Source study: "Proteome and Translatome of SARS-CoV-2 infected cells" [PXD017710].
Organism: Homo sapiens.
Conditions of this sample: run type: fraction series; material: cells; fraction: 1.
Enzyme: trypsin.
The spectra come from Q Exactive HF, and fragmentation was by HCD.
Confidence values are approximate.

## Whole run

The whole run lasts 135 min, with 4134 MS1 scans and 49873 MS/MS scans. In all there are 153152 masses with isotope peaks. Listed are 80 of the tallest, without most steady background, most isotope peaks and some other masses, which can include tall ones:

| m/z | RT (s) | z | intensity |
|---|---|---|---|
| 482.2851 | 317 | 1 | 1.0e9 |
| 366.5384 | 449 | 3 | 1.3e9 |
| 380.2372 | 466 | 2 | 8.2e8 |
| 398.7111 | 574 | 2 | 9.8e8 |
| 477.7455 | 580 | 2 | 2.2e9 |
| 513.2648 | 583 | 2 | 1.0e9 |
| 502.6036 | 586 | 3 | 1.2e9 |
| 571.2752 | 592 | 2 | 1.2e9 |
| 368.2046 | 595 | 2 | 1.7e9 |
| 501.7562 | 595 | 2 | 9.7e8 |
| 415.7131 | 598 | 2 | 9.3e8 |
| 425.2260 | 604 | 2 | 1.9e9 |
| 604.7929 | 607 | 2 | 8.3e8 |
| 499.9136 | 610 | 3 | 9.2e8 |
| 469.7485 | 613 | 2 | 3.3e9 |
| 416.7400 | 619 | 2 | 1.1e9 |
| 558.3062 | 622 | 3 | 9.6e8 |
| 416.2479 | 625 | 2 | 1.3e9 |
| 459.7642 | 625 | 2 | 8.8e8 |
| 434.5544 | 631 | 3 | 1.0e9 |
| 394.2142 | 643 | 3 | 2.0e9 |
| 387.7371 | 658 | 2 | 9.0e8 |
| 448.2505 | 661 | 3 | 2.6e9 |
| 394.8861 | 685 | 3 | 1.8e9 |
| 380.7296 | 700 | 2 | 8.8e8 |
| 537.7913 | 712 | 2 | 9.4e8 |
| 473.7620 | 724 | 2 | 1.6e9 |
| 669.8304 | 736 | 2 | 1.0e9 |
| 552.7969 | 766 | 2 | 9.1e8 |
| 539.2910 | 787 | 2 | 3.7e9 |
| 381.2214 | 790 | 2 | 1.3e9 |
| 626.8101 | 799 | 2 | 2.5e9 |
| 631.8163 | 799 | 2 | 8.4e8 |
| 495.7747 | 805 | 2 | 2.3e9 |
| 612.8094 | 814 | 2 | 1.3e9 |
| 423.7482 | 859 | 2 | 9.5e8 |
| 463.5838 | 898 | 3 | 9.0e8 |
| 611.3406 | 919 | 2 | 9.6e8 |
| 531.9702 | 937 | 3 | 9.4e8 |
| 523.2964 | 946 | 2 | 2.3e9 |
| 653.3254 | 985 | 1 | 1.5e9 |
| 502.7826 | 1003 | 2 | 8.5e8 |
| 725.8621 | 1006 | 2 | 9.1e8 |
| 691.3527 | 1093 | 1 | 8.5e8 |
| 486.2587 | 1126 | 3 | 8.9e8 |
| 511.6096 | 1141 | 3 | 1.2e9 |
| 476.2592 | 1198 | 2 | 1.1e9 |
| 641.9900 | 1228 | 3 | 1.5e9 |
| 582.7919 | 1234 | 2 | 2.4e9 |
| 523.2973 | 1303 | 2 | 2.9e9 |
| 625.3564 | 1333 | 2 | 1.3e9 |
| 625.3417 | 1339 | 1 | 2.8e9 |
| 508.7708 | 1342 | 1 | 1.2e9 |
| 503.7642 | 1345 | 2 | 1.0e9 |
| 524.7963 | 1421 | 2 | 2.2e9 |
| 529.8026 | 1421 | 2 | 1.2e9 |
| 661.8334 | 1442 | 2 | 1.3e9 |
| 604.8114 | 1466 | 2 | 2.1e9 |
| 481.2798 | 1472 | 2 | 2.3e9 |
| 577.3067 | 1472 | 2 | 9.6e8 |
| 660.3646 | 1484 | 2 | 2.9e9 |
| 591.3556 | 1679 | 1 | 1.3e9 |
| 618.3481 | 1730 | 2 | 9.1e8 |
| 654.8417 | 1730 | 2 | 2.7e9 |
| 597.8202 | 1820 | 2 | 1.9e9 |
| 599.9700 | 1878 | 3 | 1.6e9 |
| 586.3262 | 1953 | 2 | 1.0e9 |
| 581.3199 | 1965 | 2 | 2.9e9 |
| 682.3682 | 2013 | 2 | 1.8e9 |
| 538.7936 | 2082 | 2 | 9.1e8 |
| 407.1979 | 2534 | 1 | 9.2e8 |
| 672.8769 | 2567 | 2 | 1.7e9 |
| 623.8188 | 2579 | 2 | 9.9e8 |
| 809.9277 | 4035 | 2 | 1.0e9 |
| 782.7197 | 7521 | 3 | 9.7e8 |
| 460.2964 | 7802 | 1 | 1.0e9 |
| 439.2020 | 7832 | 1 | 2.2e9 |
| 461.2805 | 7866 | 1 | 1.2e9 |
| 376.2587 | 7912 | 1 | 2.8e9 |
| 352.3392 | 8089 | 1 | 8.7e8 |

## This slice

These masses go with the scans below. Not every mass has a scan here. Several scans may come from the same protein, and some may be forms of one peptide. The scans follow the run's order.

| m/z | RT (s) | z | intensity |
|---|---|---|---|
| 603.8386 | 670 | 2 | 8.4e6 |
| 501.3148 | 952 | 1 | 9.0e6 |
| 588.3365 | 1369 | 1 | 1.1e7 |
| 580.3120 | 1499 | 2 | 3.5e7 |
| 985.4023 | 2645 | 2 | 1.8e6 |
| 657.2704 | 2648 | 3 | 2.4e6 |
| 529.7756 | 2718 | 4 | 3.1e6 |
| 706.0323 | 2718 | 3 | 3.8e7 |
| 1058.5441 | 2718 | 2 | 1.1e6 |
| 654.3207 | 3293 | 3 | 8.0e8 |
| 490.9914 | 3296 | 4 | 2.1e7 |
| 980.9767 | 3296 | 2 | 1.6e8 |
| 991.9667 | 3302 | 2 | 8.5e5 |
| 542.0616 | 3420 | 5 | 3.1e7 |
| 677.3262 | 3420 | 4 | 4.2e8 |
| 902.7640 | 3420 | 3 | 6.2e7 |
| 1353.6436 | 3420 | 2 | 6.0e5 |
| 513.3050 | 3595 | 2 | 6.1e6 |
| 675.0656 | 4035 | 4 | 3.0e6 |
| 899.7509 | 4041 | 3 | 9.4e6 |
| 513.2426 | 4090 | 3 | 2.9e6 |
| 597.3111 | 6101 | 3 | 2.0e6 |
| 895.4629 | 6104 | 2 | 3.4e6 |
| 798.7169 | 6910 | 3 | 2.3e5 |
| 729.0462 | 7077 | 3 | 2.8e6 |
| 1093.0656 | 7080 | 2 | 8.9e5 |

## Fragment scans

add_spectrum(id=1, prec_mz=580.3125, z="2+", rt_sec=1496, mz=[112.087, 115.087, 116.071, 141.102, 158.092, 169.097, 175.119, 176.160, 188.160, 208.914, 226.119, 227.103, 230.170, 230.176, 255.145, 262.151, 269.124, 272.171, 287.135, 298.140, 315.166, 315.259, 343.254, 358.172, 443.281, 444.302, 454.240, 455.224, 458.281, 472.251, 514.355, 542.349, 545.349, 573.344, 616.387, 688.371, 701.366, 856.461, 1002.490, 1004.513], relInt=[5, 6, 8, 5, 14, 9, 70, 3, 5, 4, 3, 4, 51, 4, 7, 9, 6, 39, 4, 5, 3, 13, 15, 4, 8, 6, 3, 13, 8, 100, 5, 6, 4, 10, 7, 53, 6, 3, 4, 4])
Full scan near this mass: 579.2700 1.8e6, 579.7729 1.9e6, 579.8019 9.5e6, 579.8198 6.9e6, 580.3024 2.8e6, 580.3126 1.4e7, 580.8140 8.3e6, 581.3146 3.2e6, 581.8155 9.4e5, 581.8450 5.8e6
Putative peptide: [TMT6plex]-LTEDPAER
Match probability: 0.99
From: Choline dehydrogenase, mitochondrial (CHDH, Q8NE62)
Peak labels:
175.119,y1
472.251,y4
343.254,b1
444.302,b2
573.344,b3
688.371,b4
856.461,b6
158.092,y1-NH3
287.135,y2-NH3
358.172,y3-NH3
454.240,y4-H2O
455.224,y4-NH3
315.259,a1
545.349,a3
141.102,internal-PA-CO
169.097,internal-PA
298.140,internal-PAE
112.087,imm(R-NH3)
230.170,tag ion

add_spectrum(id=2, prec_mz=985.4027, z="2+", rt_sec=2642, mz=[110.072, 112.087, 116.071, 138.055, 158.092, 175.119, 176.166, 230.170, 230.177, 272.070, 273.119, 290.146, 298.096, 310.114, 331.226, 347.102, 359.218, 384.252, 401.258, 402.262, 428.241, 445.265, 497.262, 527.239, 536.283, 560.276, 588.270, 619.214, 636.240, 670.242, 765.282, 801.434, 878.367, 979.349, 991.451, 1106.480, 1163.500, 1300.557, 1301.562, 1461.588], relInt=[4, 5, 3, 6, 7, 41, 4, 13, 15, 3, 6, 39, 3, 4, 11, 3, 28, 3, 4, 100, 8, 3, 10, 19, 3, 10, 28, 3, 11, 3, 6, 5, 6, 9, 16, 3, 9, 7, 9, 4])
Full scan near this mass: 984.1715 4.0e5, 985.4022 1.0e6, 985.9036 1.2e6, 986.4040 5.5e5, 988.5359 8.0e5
Putative peptide: [TMT6plex]-EC[Trioxidation]C[Carbamidomethyl]HGDLLEC[Carbamidomethyl]ADDR
Match probability: 0.90
From: Albumin (ALB, P02769, Bos taurus), a common contaminant
Peak labels:
175.119,y1
290.146,y2
636.240,y5
765.282,y6
878.367,y7
991.451,y8
1106.480,y9
1163.500,y10
1300.557,y11
670.242,b3
979.349,b6
158.092,y1-NH3
273.119,y2-NH3
619.214,y5-NH3
298.096,internal-C[Carbamidomethyl]H
310.114,internal-HGD
347.102,internal-C[Carbamidomethyl]AD
110.072,imm(H)
112.087,imm(R-NH3)
230.170,tag ion
1301.562,y11 13C

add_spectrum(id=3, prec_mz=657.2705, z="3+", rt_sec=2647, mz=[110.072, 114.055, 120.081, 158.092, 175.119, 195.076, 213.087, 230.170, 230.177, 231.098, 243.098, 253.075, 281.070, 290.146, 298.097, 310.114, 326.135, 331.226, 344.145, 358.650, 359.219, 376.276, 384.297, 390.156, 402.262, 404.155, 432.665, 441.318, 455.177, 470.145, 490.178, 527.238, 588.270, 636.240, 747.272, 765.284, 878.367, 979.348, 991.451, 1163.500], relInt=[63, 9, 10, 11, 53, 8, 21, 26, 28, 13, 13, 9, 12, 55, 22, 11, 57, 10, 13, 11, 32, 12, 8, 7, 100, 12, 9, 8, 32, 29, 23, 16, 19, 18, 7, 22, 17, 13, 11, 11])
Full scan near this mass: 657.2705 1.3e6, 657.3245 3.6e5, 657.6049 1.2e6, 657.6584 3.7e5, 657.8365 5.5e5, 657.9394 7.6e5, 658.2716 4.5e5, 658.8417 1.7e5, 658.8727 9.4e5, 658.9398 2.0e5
The same neutral mass as scan 2, in a different charge state and at about the same time. Shared peaks include scan 2's b6, y1, y2, y5, y6, y7, y8 and y10.
Putative peptide: [TMT6plex]-EC[Trioxidation]C[Carbamidomethyl]HGDLLEC[Carbamidomethyl]ADDR
Match probability: 0.90
From: Albumin (ALB, P02769, Bos taurus), a common contaminant
Peak labels:
175.119,y1
290.146,y2
636.240,y5
765.284,y6
878.367,y7
991.451,y8
1163.500,y10
404.155,b4²⁺
432.665,b5²⁺
979.348,b6
490.178,b6²⁺
158.092,y1-NH3
310.114,y5-NH3²⁺
747.272,y6-H2O
298.097,internal-C[Carbamidomethyl]H
470.145,internal-C[Carbamidomethyl]HGD
110.072,imm(H)
230.170,tag ion

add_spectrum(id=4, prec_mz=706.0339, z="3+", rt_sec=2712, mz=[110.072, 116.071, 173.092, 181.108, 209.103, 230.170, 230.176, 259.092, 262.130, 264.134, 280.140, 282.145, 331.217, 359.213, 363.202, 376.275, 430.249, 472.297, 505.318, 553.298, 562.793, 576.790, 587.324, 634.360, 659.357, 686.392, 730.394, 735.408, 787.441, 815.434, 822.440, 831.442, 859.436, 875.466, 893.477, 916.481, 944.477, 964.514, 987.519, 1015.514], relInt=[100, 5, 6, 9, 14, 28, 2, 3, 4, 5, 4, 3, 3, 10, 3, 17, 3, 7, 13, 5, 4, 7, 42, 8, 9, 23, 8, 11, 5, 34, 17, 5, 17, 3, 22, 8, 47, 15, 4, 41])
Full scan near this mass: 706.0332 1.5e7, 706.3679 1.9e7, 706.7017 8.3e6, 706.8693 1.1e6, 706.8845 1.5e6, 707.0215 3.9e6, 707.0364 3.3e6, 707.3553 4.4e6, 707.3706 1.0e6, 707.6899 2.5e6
Putative peptide: [TMT6plex]-ELDVEEAHAASTEEK[TMT6plex]
Match probability: 0.99
From: m7GpppX diphosphatase (DCPS, Q96C86)
Peak labels:
376.275,y1
505.318,y2
634.360,y3
735.408,y4
822.440,y5
893.477,y6
964.514,y7
359.213,b1
472.297,b2
587.324,b3
686.392,b4
815.434,b5
944.477,b6
1015.514,b7
576.790,b8²⁺
875.466,y6-H2O
331.217,a1
787.441,a5
916.481,a6
987.519,a7
181.108,internal-AH-CO
209.103,internal-AH
259.092,internal-EE
280.140,internal-AHA
110.072,imm(H)
230.170,tag ion

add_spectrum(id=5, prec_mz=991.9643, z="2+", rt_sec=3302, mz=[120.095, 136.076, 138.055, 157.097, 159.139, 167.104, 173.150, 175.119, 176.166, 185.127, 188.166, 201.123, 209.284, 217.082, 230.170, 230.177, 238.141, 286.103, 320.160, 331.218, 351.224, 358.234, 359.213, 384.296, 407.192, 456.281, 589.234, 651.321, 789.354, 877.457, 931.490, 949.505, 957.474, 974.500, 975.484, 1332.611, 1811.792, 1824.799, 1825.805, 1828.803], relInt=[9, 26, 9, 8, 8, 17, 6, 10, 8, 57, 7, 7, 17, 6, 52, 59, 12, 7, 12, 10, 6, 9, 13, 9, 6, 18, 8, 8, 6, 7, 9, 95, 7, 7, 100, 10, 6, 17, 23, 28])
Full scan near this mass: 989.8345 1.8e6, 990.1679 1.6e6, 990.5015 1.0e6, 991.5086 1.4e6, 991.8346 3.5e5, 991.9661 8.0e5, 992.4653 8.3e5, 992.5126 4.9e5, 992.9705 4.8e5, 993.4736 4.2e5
Putative peptide: no confident match

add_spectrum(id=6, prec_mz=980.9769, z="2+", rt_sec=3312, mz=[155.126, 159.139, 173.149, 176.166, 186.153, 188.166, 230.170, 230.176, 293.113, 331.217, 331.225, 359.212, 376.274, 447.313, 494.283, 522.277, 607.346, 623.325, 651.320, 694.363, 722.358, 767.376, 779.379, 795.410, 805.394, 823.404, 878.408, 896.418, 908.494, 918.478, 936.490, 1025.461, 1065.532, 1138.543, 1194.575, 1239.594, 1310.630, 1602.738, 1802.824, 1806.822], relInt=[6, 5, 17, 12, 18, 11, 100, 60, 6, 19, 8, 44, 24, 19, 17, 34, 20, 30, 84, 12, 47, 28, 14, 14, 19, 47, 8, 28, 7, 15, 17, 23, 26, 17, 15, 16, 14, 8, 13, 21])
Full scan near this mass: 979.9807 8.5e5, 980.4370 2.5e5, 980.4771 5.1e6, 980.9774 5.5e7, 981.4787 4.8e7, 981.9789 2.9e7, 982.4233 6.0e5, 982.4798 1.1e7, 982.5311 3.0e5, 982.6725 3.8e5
Putative peptide: [TMT6plex]-EYEATLEEC[Carbamidomethyl]C[Carbamidomethyl]AK[TMT6plex]
Match probability: 0.99
From: Albumin (ALB, P02769, Bos taurus), a common contaminant
Peak labels:
376.274,y1
447.313,y2
607.346,y3
767.376,y4
896.418,y5
1025.461,y6
1138.543,y7
1239.594,y8
1310.630,y9
1602.738,y11
359.212,b1
522.277,b2
651.320,b3
722.358,b4
823.404,b5
936.490,b6
1065.532,b7
1194.575,b8
878.408,y5-H2O
805.394,b5-H2O
918.478,b6-H2O
331.217,a1
494.283,a2
623.325,a3
694.363,a4
795.410,a5
908.494,a6
293.113,internal-YE
230.170,tag ion

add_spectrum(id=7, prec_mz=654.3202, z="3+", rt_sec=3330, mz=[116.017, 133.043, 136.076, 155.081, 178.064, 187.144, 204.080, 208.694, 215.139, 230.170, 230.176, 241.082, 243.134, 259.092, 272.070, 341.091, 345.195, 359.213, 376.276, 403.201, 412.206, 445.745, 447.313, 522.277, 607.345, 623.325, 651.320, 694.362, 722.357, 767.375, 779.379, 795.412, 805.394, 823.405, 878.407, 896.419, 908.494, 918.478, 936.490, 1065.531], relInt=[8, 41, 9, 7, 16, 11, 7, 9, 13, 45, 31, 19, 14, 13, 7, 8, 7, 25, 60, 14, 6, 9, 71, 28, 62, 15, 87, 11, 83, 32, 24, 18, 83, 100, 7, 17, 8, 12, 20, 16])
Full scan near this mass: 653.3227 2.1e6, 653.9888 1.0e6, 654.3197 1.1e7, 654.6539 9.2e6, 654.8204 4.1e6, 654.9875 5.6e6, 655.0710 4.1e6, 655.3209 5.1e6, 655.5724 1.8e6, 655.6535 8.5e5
The same neutral mass as scan 6, in a different charge state and at about the same time. Recurring here: that scan's b5, b6, b7, y1, y2, y3, y4 and y5.
Putative peptide: [TMT6plex]-EYEATLEEC[Carbamidomethyl]C[Carbamidomethyl]AK[TMT6plex]
Match probability: 0.99
From: Albumin (ALB, P02769, Bos taurus), a common contaminant
Peak labels:
376.276,y1
447.313,y2
607.345,y3
767.375,y4
896.419,y5
359.213,b1
522.277,b2
651.320,b3
722.357,b4
823.405,b5
936.490,b6
1065.531,b7
878.407,y5-H2O
805.394,b5-H2O
918.478,b6-H2O
623.325,a3
694.362,a4
795.412,a5
908.494,a6
187.144,internal-TL-CO
215.139,internal-TL
241.082,internal-EE-H2O
243.134,internal-LE
259.092,internal-EE
133.043,imm(C(cam))
136.076,imm(Y)
230.170,tag ion

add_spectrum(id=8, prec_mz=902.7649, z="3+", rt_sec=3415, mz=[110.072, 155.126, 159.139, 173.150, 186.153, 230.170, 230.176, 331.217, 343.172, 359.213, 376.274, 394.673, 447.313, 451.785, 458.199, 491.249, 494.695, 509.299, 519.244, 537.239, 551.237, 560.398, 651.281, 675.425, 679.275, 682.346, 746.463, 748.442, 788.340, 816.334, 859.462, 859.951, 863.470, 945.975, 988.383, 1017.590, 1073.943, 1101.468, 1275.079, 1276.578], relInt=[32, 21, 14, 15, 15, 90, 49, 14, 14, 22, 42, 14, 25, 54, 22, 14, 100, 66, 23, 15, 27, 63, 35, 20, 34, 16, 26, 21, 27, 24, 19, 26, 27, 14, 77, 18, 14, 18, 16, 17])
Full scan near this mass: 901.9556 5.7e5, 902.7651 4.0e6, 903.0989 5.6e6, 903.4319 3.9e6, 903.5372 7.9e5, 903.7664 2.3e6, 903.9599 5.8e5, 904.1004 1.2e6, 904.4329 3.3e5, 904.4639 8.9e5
Putative peptide: [TMT6plex]-EC[Carbamidomethyl]C[Carbamidomethyl]HGDLLEC[Carbamidomethyl]ADDRADLAK[TMT6plex]
Match probability: 0.99
From: Albumin (ALB, P02769, Bos taurus), a common contaminant
Peak labels:
376.274,y1
447.313,y2
560.398,y3
675.425,y4
746.463,y5
451.785,y6²⁺
1017.590,y7
509.299,y7²⁺
682.346,y10²⁺
859.951,y13²⁺
945.975,y15²⁺
359.213,b1
519.244,b2
679.275,b3
816.334,b4
988.383,b6
494.695,b6²⁺
1101.468,b7
551.237,b7²⁺
1073.943,b16²⁺
331.217,a1
491.249,a2
651.281,a3
788.340,a4
343.172,internal-DRA
458.199,internal-ADDR
110.072,imm(H)
230.170,tag ion

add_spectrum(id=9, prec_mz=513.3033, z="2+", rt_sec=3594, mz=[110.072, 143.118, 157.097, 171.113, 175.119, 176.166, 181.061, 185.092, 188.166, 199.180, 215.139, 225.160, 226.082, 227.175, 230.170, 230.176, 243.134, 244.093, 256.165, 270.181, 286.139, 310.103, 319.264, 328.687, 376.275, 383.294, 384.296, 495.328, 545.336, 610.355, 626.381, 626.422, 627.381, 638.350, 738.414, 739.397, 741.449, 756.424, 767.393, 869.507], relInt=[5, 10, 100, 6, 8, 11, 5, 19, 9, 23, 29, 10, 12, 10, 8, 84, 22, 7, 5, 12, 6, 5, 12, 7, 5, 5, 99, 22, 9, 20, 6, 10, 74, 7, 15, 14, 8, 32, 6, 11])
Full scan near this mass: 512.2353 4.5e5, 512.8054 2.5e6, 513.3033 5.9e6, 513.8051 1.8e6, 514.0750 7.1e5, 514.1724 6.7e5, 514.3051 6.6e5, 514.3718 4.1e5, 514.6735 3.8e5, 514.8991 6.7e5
Putative peptide: none found

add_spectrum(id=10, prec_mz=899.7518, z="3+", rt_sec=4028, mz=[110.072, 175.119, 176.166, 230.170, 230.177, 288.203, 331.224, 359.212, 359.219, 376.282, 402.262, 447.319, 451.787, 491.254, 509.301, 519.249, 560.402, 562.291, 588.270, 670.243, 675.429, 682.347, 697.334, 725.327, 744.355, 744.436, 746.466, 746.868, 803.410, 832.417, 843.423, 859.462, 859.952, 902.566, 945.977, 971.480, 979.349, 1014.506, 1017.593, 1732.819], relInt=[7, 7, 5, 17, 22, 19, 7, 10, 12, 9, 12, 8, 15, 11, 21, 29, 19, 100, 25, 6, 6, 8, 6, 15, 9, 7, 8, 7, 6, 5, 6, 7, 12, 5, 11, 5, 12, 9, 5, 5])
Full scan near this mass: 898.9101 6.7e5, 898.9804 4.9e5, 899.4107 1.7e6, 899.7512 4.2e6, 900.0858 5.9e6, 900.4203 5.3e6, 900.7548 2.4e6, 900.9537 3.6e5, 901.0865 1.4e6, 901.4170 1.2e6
Relative to scan 8, this peptide measures about 9.04 Da lighter. Recurring here: that scan's y4, y5, y6²⁺, y7, y7²⁺, y10²⁺, y13²⁺ and y15²⁺. Shifted by that mass: that scan's b3 to 670.243, b6 to 979.349.
Putative peptide: [TMT6plex]-EC[Carbamidomethyl]C[Trioxidation]HGDLLEC[Carbamidomethyl]ADDRADLAK[TMT6plex]
Match probability: 0.90
From: Albumin (ALB, P02769, Bos taurus), a common contaminant
Peak labels:
376.282,y1
447.319,y2
560.402,y3
675.429,y4
746.466,y5
902.566,y6
451.787,y6²⁺
1017.593,y7
509.301,y7²⁺
682.347,y10²⁺
746.868,y11²⁺
803.410,y12²⁺
859.952,y13²⁺
945.977,y15²⁺
1014.506,y16²⁺
359.212,b1
519.249,b2
670.243,b3
979.349,b6
331.224,a1
491.254,a2
110.072,imm(H)
230.170,tag ion

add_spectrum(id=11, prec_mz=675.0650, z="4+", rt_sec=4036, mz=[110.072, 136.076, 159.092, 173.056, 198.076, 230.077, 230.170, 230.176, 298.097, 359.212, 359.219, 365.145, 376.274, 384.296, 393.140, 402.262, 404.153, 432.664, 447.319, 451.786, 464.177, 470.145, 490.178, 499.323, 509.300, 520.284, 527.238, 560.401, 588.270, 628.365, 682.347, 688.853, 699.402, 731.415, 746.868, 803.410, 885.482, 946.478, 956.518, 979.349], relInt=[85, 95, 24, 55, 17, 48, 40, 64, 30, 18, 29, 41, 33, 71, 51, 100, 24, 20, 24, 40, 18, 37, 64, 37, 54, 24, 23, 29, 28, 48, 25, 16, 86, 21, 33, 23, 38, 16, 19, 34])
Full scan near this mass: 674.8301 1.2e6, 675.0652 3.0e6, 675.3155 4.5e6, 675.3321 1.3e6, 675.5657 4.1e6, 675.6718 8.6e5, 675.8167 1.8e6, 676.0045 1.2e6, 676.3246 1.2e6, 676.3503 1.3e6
Same neutral mass as scan 10, in a different charge state and at about the same time. Shared peaks include scan 10's y1, y2, y3, y6²⁺, y7²⁺, y10²⁺, y11²⁺ and y12²⁺.
Putative peptide: [TMT6plex]-EC[Carbamidomethyl]C[Trioxidation]HGDLLEC[Carbamidomethyl]ADDRADLAK[TMT6plex]
Match probability: 0.85
From: Albumin (ALB, P02769, Bos taurus), a common contaminant
Peak labels:
376.274,y1
447.319,y2
560.401,y3
451.786,y6²⁺
509.300,y7²⁺
682.347,y10²⁺
746.868,y11²⁺
803.410,y12²⁺
359.212,b1
404.153,b4²⁺
432.664,b5²⁺
979.349,b6
490.178,b6²⁺
110.072,imm(H)
230.170,tag ion

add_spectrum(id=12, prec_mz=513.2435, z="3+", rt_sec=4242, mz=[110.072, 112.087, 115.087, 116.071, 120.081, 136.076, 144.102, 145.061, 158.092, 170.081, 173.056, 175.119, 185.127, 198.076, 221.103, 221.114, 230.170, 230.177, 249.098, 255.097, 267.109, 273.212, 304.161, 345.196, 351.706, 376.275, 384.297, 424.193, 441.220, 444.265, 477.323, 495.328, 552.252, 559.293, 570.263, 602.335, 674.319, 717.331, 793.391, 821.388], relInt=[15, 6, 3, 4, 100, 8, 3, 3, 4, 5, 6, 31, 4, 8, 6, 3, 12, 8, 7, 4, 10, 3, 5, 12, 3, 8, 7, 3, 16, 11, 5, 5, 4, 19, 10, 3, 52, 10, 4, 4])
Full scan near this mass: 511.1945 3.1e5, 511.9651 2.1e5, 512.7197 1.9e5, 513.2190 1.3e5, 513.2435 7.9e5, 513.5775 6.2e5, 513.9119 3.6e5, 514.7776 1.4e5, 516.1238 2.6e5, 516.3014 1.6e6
Putative peptide: [TMT6plex]-DVDDFFEHER
Match probability: 0.99
From: Sorting nexin-6 (SNX6, Q9UNH7)
Peak labels:
175.119,y1
304.161,y2
441.220,y3
221.114,y3²⁺
570.263,y4
717.331,y5
345.196,b1
444.265,b2
559.293,b3
674.319,b4
821.388,b5
158.092,y1-NH3
424.193,y3-NH3
552.252,y4-H2O
793.391,a5
249.098,internal-EH-H2O
267.109,internal-EH
110.072,imm(H)
112.087,imm(R-NH3)
120.081,imm(F)
230.170,tag ion

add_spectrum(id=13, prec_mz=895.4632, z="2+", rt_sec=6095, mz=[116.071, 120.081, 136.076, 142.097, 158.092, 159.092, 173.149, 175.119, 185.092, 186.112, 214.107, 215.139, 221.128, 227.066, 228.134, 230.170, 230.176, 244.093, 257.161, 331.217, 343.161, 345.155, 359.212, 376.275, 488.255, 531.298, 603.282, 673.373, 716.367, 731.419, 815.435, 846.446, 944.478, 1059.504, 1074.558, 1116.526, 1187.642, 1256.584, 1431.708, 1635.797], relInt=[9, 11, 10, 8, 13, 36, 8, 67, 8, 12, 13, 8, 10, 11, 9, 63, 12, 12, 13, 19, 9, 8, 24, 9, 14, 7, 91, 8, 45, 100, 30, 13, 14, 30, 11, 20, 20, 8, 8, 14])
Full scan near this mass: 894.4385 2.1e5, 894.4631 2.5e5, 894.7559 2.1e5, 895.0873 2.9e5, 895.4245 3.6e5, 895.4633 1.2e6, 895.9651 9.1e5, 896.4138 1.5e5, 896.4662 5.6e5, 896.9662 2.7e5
Putative peptide: [TMT6plex]-EEDIVEDGWTIVR
Match probability: 0.99
From: Pre-rRNA-processing protein TSR2 homolog (TSR2, Q969E8)
Peak labels:
175.119,y1
731.419,y6
846.446,y7
1074.558,y9
1187.642,y10
1431.708,y12
359.212,b1
488.255,b2
603.282,b3
716.367,b4
815.435,b5
944.478,b6
1059.504,b7
1116.526,b8
158.092,y1-NH3
257.161,y2-NH3
331.217,a1
215.139,internal-TI
345.155,internal-GWT
159.092,imm(W)
230.170,tag ion

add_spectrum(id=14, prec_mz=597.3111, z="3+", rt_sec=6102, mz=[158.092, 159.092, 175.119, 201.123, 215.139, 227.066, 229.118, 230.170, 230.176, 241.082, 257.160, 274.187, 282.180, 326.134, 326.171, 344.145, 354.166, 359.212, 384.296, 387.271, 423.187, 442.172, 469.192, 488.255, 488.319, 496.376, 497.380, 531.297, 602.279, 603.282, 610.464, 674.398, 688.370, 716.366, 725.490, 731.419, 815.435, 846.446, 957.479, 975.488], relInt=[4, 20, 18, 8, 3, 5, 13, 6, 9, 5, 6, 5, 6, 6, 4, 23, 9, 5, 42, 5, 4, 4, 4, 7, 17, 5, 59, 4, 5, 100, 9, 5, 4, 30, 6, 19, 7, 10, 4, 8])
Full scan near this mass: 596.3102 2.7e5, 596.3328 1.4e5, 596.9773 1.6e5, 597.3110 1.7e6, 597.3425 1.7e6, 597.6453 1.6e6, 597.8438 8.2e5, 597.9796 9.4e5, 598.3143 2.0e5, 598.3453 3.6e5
Same neutral mass as scan 13, in a different charge state and at about the same time. Shared peaks include scan 13's b1, b2, b3, b4, b5, y1, y6 and y7.
Putative peptide: [TMT6plex]-EEDIVEDGWTIVR
Match probability: 0.99
From: Pre-rRNA-processing protein TSR2 homolog (TSR2, Q969E8)
Peak labels:
175.119,y1
274.187,y2
387.271,y3
488.319,y4
674.398,y5
731.419,y6
846.446,y7
975.488,y8
359.212,b1
488.255,b2
603.282,b3
716.366,b4
815.435,b5
158.092,y1-NH3
257.160,y2-NH3
957.479,y8-H2O
688.370,a4
201.123,internal-DI-CO
215.139,internal-TI
229.118,internal-DI
326.134,internal-VED-H2O
344.145,internal-VED
159.092,imm(W)
230.170,tag ion

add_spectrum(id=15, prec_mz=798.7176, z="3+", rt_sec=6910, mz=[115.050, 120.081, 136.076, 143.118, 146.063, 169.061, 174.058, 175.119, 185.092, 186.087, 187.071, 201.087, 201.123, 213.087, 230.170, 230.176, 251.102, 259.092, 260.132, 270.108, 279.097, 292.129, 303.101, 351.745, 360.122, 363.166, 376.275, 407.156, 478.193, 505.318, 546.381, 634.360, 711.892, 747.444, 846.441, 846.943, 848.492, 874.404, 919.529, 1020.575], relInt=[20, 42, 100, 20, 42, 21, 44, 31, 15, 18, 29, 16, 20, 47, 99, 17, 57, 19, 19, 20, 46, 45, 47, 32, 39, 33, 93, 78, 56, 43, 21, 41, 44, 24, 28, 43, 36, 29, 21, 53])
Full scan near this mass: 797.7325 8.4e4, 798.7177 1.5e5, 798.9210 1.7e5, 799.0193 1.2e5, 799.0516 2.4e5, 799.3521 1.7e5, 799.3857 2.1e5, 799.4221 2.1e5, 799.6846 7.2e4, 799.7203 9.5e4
Putative peptide: [Acetyl]-MEGLDDGPDFLSEEDRGLK[TMT6plex]
Match probability: 0.90
From: Sorting nexin-6 (SNX6, Q9UNH7)
Peak labels:
376.275,y1
546.381,y3
351.745,y4²⁺
711.892,y10²⁺
846.441,y13²⁺
174.058,b1
303.101,b2
360.122,b3
146.063,a1
270.108,internal-DGP
120.081,imm(F)
230.170,tag ion
846.943,y13²⁺ 13C

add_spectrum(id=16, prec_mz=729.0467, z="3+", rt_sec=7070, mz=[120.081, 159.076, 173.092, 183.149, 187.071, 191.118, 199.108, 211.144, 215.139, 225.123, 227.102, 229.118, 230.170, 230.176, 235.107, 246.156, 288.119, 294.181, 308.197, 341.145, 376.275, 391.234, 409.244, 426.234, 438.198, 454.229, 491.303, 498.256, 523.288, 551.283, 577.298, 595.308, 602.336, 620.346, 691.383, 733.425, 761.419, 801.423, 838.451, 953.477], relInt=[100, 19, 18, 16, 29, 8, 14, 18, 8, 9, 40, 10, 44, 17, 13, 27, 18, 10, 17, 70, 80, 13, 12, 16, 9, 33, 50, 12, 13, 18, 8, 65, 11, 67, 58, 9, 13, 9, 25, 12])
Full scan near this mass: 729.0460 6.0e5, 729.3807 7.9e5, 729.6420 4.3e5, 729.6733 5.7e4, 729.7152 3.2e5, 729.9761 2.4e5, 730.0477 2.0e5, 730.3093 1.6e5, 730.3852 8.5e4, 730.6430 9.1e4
Putative peptide: DAIPENLPPLTADFAEDK[TMT6plex]
Match probability: 0.90
From: Albumin (ALB, P02769, Bos taurus), a common contaminant
Peak labels:
376.275,y1
491.303,y2
246.156,y2²⁺
620.346,y3
691.383,y4
838.451,y5
953.477,y6
187.071,b2
602.336,y3-H2O
159.076,a2
173.092,internal-TA
183.149,internal-IP-CO
199.108,internal-PE-CO
211.144,internal-IP
215.139,internal-LT
227.102,internal-PE
288.119,internal-TAD
308.197,internal-LPP
341.145,internal-PEN
409.244,internal-PPLT
454.229,internal-IPEN
498.256,internal-PLTAD
551.283,internal-PENLP
595.308,internal-PPLTAD
120.081,imm(F)
230.170,tag ion

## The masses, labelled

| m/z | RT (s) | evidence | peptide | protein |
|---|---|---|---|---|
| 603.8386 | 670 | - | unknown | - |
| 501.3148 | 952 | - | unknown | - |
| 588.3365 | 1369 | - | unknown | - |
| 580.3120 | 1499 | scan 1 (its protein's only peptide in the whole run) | [TMT6plex]-LTEDPAER | CHDH (rests on one peptide) |
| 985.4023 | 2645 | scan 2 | [TMT6plex]-EC[Trioxidation]C[Carbamidomethyl]HGDLLEC[Carbamidomethyl]ADDR | ALB of Bos taurus, a contaminant |
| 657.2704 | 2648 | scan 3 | [TMT6plex]-EC[Trioxidation]C[Carbamidomethyl]HGDLLEC[Carbamidomethyl]ADDR | ALB of Bos taurus, a contaminant |
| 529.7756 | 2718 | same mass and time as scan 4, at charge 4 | [TMT6plex]-ELDVEEAHAASTEEK[TMT6plex] | DCPS |
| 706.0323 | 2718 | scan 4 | [TMT6plex]-ELDVEEAHAASTEEK[TMT6plex] | DCPS |
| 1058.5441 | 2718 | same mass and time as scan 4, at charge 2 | [TMT6plex]-ELDVEEAHAASTEEK[TMT6plex] | DCPS |
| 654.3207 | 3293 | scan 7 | [TMT6plex]-EYEATLEEC[Carbamidomethyl]C[Carbamidomethyl]AK[TMT6plex] | ALB of Bos taurus, a contaminant |
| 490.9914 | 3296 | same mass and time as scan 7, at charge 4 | [TMT6plex]-EYEATLEEC[Carbamidomethyl]C[Carbamidomethyl]AK[TMT6plex] | ALB of Bos taurus, a contaminant |
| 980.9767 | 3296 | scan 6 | [TMT6plex]-EYEATLEEC[Carbamidomethyl]C[Carbamidomethyl]AK[TMT6plex] | ALB of Bos taurus, a contaminant |
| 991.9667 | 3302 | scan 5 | unknown | - |
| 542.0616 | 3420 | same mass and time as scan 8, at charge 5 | [TMT6plex]-EC[Carbamidomethyl]C[Carbamidomethyl]HGDLLEC[Carbamidomethyl]ADDRADLAK[TMT6plex] | ALB of Bos taurus, a contaminant |
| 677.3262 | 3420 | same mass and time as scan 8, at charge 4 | [TMT6plex]-EC[Carbamidomethyl]C[Carbamidomethyl]HGDLLEC[Carbamidomethyl]ADDRADLAK[TMT6plex] | ALB of Bos taurus, a contaminant |
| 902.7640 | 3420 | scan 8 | [TMT6plex]-EC[Carbamidomethyl]C[Carbamidomethyl]HGDLLEC[Carbamidomethyl]ADDRADLAK[TMT6plex] | ALB of Bos taurus, a contaminant |
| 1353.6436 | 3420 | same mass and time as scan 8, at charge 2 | [TMT6plex]-EC[Carbamidomethyl]C[Carbamidomethyl]HGDLLEC[Carbamidomethyl]ADDRADLAK[TMT6plex] | ALB of Bos taurus, a contaminant |
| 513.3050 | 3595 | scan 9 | unknown | - |
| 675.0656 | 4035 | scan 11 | [TMT6plex]-EC[Carbamidomethyl]C[Trioxidation]HGDLLEC[Carbamidomethyl]ADDRADLAK[TMT6plex] | ALB of Bos taurus, a contaminant |
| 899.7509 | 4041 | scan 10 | [TMT6plex]-EC[Carbamidomethyl]C[Trioxidation]HGDLLEC[Carbamidomethyl]ADDRADLAK[TMT6plex] | ALB of Bos taurus, a contaminant |
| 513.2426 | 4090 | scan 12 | [TMT6plex]-DVDDFFEHER | SNX6 |
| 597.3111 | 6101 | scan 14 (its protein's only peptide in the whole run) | [TMT6plex]-EEDIVEDGWTIVR | TSR2 (rests on one peptide) |
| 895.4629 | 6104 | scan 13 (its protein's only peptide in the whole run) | [TMT6plex]-EEDIVEDGWTIVR | TSR2 (rests on one peptide) |
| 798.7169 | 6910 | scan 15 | [Acetyl]-MEGLDDGPDFLSEEDRGLK[TMT6plex] | SNX6 |
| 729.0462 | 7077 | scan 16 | DAIPENLPPLTADFAEDK[TMT6plex] | ALB of Bos taurus, a contaminant |
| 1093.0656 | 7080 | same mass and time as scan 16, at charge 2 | DAIPENLPPLTADFAEDK[TMT6plex] | ALB of Bos taurus, a contaminant |

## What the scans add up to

- Scans 2, 3, 6, 7, 8, 10, 11 and 16: 4 peptides of Albumin (ALB, P02769, Bos taurus), a common contaminant. These scans cover residues 267-285, 319-336 and 375-386 of its 607 residues.
- Scans 12 and 15: 2 peptides of Sorting nexin-6 (SNX6, Q9UNH7). These scans cover residues 2-20 and 205-214 of its 406 residues.